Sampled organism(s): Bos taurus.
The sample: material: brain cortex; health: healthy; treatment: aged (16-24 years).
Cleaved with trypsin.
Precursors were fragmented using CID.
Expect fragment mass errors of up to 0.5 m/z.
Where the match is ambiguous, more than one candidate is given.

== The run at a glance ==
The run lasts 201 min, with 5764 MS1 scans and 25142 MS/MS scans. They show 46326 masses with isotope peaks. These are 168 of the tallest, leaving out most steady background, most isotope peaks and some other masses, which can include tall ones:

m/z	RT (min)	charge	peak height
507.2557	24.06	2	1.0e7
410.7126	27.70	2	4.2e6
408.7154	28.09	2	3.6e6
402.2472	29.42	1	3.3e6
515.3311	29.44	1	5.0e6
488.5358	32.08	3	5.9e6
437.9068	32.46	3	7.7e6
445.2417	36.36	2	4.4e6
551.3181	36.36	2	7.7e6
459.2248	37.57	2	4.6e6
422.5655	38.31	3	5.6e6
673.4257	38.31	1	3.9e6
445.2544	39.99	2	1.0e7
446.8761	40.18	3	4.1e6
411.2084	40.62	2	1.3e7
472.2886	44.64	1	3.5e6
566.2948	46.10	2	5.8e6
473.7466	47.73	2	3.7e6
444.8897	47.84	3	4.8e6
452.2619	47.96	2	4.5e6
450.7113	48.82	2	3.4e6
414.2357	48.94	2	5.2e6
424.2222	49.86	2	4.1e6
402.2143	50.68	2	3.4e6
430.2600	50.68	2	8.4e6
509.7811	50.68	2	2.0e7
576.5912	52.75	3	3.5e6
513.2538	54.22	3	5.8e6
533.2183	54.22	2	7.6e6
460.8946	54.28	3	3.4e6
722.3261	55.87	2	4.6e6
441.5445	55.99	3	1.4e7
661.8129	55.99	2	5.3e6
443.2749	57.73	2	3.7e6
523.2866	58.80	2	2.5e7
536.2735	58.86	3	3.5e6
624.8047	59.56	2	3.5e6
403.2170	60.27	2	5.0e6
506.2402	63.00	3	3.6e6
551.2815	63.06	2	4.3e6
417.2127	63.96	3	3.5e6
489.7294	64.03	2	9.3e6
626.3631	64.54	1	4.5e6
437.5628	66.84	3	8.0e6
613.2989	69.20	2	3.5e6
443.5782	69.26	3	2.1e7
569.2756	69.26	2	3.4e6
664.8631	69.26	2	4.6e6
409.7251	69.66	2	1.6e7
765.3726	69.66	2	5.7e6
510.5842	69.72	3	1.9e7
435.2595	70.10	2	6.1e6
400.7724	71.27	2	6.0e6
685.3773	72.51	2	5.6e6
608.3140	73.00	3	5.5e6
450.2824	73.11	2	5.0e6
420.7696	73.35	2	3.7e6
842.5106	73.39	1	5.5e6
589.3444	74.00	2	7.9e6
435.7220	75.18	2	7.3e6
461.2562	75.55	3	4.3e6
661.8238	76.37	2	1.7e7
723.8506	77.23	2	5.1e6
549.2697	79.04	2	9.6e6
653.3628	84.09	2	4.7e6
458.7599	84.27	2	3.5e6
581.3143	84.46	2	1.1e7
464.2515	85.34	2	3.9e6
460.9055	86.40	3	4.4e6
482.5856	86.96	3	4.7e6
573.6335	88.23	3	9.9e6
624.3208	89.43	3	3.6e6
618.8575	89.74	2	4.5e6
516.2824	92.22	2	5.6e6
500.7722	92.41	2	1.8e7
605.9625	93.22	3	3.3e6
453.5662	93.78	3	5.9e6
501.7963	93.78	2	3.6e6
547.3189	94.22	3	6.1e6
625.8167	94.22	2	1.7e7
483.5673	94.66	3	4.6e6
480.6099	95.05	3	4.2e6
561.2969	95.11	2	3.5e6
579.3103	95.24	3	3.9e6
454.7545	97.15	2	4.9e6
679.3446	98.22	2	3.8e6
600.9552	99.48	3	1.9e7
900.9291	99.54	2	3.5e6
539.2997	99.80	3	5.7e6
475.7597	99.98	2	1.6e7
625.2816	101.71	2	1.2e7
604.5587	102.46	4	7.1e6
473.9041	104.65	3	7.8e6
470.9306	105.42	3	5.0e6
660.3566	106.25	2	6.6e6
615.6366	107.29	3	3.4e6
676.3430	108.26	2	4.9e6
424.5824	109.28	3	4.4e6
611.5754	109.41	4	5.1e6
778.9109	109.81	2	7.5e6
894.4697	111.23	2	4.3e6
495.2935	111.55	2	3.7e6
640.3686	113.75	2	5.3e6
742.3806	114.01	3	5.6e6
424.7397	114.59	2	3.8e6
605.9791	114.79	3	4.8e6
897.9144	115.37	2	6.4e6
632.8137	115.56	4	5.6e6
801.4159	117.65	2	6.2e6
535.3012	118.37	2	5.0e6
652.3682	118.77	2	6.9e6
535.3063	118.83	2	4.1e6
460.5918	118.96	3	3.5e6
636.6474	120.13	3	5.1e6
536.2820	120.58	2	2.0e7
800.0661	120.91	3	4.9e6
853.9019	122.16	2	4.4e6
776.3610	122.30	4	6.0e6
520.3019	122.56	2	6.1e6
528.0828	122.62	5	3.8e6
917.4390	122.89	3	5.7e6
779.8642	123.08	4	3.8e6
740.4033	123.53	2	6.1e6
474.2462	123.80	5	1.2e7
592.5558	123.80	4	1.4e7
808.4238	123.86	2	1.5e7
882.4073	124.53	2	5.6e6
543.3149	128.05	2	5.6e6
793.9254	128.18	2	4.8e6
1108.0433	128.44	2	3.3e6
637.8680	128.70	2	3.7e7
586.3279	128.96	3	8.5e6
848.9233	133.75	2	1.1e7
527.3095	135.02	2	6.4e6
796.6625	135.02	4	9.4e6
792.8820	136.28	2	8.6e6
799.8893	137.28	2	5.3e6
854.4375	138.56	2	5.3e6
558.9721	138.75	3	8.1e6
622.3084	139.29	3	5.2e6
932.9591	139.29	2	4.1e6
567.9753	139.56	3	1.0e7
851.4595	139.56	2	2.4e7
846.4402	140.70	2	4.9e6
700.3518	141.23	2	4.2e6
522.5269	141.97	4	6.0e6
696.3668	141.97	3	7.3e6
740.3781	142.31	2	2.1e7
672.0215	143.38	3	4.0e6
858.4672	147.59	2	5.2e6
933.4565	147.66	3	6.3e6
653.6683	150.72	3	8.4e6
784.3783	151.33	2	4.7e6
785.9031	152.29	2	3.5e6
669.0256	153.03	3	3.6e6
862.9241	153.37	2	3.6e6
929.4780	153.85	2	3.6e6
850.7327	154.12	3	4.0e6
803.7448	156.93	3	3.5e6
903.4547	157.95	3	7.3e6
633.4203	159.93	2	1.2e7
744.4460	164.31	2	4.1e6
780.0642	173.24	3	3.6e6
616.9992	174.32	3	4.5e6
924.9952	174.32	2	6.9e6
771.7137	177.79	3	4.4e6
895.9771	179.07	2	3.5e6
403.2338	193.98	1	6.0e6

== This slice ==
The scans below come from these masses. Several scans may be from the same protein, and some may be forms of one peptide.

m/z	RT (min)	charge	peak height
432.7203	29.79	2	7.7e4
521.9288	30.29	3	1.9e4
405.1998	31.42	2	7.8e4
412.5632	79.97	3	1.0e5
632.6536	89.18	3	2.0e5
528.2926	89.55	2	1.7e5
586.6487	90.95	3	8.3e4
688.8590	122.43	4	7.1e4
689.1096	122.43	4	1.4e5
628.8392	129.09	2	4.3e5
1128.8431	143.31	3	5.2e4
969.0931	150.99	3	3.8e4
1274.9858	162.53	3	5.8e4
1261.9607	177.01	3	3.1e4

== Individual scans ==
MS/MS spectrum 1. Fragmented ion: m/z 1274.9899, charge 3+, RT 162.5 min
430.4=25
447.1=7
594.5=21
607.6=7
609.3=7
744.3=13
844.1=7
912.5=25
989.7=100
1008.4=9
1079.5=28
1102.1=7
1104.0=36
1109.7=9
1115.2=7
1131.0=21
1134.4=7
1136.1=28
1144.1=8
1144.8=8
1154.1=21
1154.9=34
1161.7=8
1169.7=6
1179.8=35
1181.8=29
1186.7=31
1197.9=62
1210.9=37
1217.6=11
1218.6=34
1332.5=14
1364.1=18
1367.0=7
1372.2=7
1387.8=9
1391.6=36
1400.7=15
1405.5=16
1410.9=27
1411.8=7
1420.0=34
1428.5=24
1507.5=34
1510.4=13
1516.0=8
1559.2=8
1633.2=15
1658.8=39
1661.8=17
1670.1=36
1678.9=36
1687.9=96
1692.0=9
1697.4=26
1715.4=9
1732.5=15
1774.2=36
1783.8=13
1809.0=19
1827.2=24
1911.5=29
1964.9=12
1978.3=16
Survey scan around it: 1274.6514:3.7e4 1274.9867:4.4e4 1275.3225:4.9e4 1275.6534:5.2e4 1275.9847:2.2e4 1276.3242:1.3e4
Suggested sequence: EALSIIGDINTTTVSTPMPPPVDDSWLQVQSVPTGR isolated at M+1 (85%)
Peak identities: {"430.4": "y4", "744.3": "y7", "844.1": "y15^2+", "1783.8": "y16", "989.7": "y18^2+", "1104.0": "y20^2+", "1154.1": "y21^2+", "1197.9": "y22^2+", "912.5": "b9", "1428.5": "b14", "1516.0": "b15", "609.3": "b6-H2O", "1410.9": "b14-H2O", "1687.9": "b32-H2O^2+", "1400.7": "a14"}

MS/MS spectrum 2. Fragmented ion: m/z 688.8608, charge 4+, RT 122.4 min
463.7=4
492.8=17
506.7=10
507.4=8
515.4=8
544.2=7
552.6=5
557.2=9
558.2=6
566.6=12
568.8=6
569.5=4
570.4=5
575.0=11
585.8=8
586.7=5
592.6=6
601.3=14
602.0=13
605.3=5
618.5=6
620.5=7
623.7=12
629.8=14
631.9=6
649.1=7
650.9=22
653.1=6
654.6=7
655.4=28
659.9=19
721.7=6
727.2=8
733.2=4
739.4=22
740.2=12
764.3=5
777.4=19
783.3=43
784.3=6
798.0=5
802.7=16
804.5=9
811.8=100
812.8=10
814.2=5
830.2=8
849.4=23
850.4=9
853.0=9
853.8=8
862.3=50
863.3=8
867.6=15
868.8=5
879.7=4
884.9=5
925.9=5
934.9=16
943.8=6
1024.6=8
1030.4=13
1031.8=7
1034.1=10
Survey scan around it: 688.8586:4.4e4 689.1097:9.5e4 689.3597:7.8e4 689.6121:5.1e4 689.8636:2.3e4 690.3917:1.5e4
Suggested sequence: VPVMELPTYTGSIYPTAKPYHYPK (99%)
Peak identities: {"544.2": "y4", "804.5": "y6", "739.4": "y12^2+", "783.3": "y13^2+", "811.8": "y14^2+", "862.3": "y15^2+", "867.6": "b8", "1030.4": "b9", "849.4": "b8-H2O", "853.0": "y22^3+ or y15-H2O^2+", "850.4": "b8-H2O isotope"}

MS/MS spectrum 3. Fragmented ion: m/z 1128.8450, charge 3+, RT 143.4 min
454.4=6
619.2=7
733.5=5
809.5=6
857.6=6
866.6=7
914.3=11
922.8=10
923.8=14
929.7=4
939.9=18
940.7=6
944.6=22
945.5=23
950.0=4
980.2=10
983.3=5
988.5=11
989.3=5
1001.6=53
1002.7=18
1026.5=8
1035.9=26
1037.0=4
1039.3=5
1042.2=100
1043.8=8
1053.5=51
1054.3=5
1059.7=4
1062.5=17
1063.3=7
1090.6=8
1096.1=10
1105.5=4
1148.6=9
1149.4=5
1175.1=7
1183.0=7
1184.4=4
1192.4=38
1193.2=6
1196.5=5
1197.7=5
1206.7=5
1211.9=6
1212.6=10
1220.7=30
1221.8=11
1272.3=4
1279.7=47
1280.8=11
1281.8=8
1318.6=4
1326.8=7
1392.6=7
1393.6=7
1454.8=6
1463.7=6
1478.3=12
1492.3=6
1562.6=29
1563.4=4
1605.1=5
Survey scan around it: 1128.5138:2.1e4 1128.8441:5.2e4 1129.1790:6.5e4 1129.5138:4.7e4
Suggested sequence: LFPAGLDQTDMHGDSEYN(deam)IMFGPDIC(cam)GPGTK (35%); alternatively LFPAGLDQ(deam)TDMHGDSEYNIMFGPDIC(cam)GPGTK (30%)
Peak identities (best match): {"619.2": "y6", "944.6": "y9", "1001.6": "y10", "1148.6": "y11", "1279.7": "y12", "1272.3": "y23^2+", "1562.6": "y29^2+", "1042.2": "y29^3+", "1326.8": "b12", "939.9": "b17^2+", "1053.5": "b19^2+", "1192.4": "b21^2+", "1463.7": "b26^2+", "1492.3": "b27^2+", "1454.8": "b26-H2O^2+", "923.8": "y25-H2O^3+ or y25-NH3^3+", "1002.7": "y10 isotope", "1280.8": "y12 isotope"}

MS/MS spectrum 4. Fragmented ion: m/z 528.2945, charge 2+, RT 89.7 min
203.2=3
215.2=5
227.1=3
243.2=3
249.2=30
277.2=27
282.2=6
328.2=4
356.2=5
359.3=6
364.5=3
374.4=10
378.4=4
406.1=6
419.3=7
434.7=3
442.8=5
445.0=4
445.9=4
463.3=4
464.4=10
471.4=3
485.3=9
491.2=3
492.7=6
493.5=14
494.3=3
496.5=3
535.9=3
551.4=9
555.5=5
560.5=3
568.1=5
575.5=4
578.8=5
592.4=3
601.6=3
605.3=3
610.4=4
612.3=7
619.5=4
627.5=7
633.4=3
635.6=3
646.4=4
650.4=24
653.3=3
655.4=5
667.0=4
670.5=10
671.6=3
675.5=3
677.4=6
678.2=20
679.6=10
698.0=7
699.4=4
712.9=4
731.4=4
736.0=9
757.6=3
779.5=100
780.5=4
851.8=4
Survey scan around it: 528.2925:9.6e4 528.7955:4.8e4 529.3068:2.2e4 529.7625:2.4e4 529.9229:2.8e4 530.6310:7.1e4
Suggested sequence: unidentified

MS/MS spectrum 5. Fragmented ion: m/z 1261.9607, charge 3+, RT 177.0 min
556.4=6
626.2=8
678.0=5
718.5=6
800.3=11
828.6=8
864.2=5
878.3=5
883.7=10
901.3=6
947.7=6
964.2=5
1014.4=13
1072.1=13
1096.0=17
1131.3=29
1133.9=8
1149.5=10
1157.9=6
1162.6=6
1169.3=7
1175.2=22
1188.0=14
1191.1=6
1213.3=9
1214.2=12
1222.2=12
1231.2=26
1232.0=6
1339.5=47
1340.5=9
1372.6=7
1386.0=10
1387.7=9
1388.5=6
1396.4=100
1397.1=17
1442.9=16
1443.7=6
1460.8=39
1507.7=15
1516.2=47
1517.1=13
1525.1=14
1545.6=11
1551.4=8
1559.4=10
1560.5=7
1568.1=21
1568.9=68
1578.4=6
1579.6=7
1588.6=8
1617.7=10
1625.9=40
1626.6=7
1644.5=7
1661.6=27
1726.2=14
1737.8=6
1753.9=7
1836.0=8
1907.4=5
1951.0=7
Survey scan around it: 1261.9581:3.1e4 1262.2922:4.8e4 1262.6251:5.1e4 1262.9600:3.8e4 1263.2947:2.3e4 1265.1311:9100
Suggested sequence: VYAEADSQENTDSLAYEVSLAVFQLAGGIGERPQR (90%)
Peak identities: {"556.4": "y4", "800.3": "y15^2+", "1014.4": "y19^2+", "1096.0": "y20^2+", "1131.3": "y21^2+", "1188.0": "y22^2+", "1231.2": "y23^2+", "1339.5": "y25^2+", "1396.4": "y26^2+", "1460.8": "y27^2+", "1525.1": "y28^2+", "1568.1": "y29^2+", "1625.9": "y30^2+", "1661.6": "y31^2+", "1726.2": "y32^2+", "864.2": "b8", "1372.6": "b25^2+", "1222.2": "y23-H2O^2+", "1559.4": "y29-H2O^2+", "1387.7": "y26-NH3^2+ or y26-H2O^2+", "1516.2": "y28-H2O^2+ or y28-NH3^2+"}

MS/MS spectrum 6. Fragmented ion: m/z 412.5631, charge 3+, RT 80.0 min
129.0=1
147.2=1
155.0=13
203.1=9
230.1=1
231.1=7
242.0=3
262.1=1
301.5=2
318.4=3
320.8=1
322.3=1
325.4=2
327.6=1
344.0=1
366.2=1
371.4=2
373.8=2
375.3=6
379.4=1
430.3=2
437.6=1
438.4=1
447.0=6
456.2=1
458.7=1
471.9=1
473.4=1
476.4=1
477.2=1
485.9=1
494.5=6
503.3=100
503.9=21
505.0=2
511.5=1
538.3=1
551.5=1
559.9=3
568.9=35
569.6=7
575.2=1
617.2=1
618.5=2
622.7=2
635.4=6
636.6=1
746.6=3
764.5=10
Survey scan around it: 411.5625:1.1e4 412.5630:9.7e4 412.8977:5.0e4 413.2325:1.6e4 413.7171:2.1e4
Suggested sequence: VMLKEPYIDK (99%)
Peak identities: {"375.3": "y3", "635.4": "y5", "318.4": "y5^2+", "764.5": "y6", "447.0": "y7^2+", "503.3": "y8^2+", "568.9": "y9^2+", "231.1": "b2", "494.5": "y8-H2O^2+", "559.9": "y9-H2O^2+", "203.1": "a2"}

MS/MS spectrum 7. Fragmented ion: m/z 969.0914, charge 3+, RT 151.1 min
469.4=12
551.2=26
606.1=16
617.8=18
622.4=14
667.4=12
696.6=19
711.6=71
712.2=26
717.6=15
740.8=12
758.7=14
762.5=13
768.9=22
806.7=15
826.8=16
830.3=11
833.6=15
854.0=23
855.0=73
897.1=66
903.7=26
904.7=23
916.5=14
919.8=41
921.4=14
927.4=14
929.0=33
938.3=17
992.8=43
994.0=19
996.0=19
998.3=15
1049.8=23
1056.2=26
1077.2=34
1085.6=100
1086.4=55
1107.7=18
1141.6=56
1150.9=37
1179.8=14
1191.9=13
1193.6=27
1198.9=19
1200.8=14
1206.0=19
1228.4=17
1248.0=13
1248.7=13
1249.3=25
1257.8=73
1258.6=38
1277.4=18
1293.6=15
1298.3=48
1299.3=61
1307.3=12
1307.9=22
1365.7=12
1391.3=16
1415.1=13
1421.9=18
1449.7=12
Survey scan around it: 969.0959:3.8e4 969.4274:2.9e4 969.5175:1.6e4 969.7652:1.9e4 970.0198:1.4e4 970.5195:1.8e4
Suggested sequence: MC(cam)VNTEWGAFGDDGALEDIRTEFDR isolated at M+1 (75%)
Peak identities: {"667.4": "y5", "1293.6": "y10", "711.6": "y12^2+", "768.9": "y13^2+", "826.8": "y14^2+", "855.0": "y15^2+", "992.8": "y18^2+", "1085.6": "y19^2+", "1200.8": "y21^2+", "1257.8": "y22^2+", "1307.3": "y23^2+", "606.1": "b5", "921.4": "b7", "806.7": "b15^2+", "927.4": "b17^2+", "1365.7": "b24^2+", "854.0": "b16-H2O^2+", "1299.3": "b23-H2O^2+"}

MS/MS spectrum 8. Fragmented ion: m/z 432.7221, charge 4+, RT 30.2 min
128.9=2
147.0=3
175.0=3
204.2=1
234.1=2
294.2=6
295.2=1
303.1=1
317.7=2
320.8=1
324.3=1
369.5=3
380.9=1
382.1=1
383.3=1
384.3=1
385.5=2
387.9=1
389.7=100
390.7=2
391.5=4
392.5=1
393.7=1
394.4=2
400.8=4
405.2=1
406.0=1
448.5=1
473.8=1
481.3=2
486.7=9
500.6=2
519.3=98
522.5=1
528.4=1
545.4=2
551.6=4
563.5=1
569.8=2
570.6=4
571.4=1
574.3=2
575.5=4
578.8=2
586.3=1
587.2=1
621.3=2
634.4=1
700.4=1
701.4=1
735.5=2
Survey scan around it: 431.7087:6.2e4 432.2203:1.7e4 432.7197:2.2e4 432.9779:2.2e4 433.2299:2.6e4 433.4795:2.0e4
Suggested sequence: no confident match

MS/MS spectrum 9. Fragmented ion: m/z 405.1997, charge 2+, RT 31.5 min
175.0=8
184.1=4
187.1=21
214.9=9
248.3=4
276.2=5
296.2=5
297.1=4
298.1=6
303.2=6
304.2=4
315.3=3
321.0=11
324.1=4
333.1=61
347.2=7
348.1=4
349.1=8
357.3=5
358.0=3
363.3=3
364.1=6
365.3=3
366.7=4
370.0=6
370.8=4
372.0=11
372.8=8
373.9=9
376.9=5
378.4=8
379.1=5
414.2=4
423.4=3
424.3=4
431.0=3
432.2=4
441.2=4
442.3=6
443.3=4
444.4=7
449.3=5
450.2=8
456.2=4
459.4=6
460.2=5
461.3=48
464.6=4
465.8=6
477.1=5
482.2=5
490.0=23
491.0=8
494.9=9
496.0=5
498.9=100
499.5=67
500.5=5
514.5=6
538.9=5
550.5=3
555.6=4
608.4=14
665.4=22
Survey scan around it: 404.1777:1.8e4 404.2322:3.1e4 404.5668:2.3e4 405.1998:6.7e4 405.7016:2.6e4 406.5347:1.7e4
Suggested sequence: GSGFQGTR (99%)
Peak identities: {"276.2": "y2", "333.1": "y3", "461.3": "y4", "608.4": "y5", "665.4": "y6", "349.1": "b4", "477.1": "b5", "184.1": "b3-H2O"}

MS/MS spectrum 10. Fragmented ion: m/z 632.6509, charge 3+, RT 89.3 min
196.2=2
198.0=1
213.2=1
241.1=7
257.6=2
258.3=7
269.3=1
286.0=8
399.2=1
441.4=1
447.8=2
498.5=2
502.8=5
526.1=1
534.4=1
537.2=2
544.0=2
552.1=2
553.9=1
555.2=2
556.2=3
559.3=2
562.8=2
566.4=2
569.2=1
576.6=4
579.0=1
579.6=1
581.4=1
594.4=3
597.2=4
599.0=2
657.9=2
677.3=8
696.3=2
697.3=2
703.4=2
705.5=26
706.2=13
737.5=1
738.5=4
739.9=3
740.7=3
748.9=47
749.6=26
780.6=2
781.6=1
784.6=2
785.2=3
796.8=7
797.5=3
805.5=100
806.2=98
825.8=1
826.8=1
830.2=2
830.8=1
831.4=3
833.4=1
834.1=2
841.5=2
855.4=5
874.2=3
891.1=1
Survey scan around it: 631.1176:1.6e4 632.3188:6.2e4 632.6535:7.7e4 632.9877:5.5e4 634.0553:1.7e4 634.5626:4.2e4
Suggested sequence: WVLSGSN(deam)GVTRPEYSSR (70%); alternatively WVLSGSNGVTRPEYSSR isolated at M+1 (15%)
Peak identities (best match): {"738.5": "y6", "498.5": "y8^2+", "576.6": "y10^2+", "677.3": "y12^2+", "705.5": "y13^2+", "748.9": "y14^2+", "805.5": "y15^2+", "855.4": "y16^2+", "286.0": "b2", "258.3": "a2"}

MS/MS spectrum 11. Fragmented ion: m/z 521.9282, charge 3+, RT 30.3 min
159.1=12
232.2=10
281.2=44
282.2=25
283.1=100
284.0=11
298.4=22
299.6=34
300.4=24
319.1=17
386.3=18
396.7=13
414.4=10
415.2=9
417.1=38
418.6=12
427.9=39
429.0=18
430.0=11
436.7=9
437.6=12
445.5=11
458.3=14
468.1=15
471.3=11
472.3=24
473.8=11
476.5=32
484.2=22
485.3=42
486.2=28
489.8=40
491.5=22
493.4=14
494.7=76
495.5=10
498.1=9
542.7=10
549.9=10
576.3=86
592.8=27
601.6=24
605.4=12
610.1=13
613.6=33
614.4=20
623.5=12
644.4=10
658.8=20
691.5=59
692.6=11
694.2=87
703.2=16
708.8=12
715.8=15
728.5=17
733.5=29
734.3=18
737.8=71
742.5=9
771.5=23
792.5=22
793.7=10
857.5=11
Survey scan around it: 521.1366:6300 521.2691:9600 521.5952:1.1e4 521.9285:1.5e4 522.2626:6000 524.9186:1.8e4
Suggested sequence: ASGKPTAGTTDAGEATK isolated at M+1 (99%)
Peak identities: {"576.3": "y6", "691.5": "y7", "792.5": "y8", "703.2": "y15^2+", "159.1": "b2", "771.5": "b9", "386.3": "b9^2+", "494.7": "b11^2+", "427.9": "b10-H2O^2+", "692.6": "y7 isotope", "793.7": "y8 isotope"}

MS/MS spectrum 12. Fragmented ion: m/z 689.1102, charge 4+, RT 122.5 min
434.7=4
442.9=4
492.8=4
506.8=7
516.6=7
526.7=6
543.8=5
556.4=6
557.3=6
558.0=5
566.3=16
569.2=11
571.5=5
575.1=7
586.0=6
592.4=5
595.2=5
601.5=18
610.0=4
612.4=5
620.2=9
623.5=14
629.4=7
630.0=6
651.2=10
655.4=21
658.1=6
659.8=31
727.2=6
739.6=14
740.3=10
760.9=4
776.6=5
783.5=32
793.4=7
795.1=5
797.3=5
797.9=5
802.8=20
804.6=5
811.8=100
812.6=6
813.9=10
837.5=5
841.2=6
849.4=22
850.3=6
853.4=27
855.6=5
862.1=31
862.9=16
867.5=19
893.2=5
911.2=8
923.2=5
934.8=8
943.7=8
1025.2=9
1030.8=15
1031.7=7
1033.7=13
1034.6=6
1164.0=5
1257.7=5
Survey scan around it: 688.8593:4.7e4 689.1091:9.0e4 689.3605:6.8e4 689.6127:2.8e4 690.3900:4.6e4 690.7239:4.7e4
Suggested sequence: VPVMELPTYTGSIYPTAKPYHYPK isolated at M+1 (90%)
Peak identities: {"804.6": "y6", "601.5": "y10^2+", "739.6": "y12^2+", "811.8": "y14^2+", "862.1": "y15^2+", "943.7": "y16^2+", "556.4": "b5", "867.5": "b8", "566.3": "b10^2+", "1033.7": "y18-H2O^2+", "849.4": "b8-H2O", "850.3": "b8-H2O isotope"}

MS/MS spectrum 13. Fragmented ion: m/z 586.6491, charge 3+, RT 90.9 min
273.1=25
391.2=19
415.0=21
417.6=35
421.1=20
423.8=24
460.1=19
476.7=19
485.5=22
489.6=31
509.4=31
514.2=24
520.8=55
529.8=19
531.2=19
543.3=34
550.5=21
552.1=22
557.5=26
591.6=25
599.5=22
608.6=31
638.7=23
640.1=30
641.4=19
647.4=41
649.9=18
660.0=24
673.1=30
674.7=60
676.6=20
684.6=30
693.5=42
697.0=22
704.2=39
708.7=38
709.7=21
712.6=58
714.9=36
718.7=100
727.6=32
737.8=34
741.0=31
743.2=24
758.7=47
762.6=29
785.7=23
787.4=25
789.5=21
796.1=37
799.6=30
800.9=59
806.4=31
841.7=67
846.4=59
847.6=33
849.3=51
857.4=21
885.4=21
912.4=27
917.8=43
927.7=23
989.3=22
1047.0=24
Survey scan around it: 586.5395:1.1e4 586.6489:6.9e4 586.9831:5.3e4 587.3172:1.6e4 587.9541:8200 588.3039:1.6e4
Suggested sequence: IERELAEAQEDTILK (99%)
Peak identities: {"718.7": "y6", "423.8": "y7^2+", "917.8": "y8", "758.7": "y13^2+", "641.4": "b5", "712.6": "b6", "841.7": "b7", "520.8": "b9^2+", "693.5": "b12^2+"}

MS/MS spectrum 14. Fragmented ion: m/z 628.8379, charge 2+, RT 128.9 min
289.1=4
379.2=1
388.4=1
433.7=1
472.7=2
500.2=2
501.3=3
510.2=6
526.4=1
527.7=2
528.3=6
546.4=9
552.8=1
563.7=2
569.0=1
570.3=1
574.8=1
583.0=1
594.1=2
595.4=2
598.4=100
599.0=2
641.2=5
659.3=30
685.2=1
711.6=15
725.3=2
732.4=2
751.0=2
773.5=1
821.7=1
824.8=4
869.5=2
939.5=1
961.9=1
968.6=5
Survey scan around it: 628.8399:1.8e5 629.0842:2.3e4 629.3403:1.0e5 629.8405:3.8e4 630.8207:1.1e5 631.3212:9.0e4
Suggested sequence: GMEDLIPLVNR (99%)
Peak identities: {"289.1": "y2", "501.3": "y4", "598.4": "y5", "711.6": "y6", "824.8": "y7", "546.4": "b5", "659.3": "b6", "968.6": "b9", "528.3": "b5-H2O", "641.2": "b6-H2O"}

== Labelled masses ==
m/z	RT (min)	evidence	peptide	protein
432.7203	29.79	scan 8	unlabelled	-
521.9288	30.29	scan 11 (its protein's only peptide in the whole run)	ASGKPTAGTTDAGEATK isolated at M+1	MAP7D2 (rests on one peptide)
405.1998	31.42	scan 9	GSGFQGTR	DPP6
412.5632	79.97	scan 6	VMLKEPYIDK	DPP6
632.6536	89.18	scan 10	WVLSGSN(deam)GVTRPEYSSR (modification uncertain)	THY1
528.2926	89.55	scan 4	unlabelled	-
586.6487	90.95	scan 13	IERELAEAQEDTILK	ATP5ME
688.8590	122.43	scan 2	VPVMELPTYTGSIYPTAKPYHYPK	a variant or close relative of DPP6
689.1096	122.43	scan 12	VPVMELPTYTGSIYPTAKPYHYPK isolated at M+1	a variant or close relative of DPP6
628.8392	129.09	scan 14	GMEDLIPLVNR	DNM1
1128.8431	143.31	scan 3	LFPAGLDQTDMHGDSEYN(deam)IMFGPDIC(cam)GPGTK (only a guess)	CALR, if the peptide is right
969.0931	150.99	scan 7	MC(cam)VNTEWGAFGDDGALEDIRTEFDR isolated at M+1 (uncertain)	HK1, if the peptide is right
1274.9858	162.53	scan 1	EALSIIGDINTTTVSTPMPPPVDDSWLQVQSVPTGR isolated at M+1	DNM1
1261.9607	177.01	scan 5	VYAEADSQENTDSLAYEVSLAVFQLAGGIGERPQR	PGM3

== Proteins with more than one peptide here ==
- Scans 1 and 14: 2 peptides of Dynamin-1 (DNM1, Q08DF4). These scans cover residues 5-15 and 737-772 of its 856 residues.
- Scans 2, 6, 9 and 12: 3 peptides of A-type potassium channel modulatory protein DPP6 (DPP6, P42659) or of its close relatives.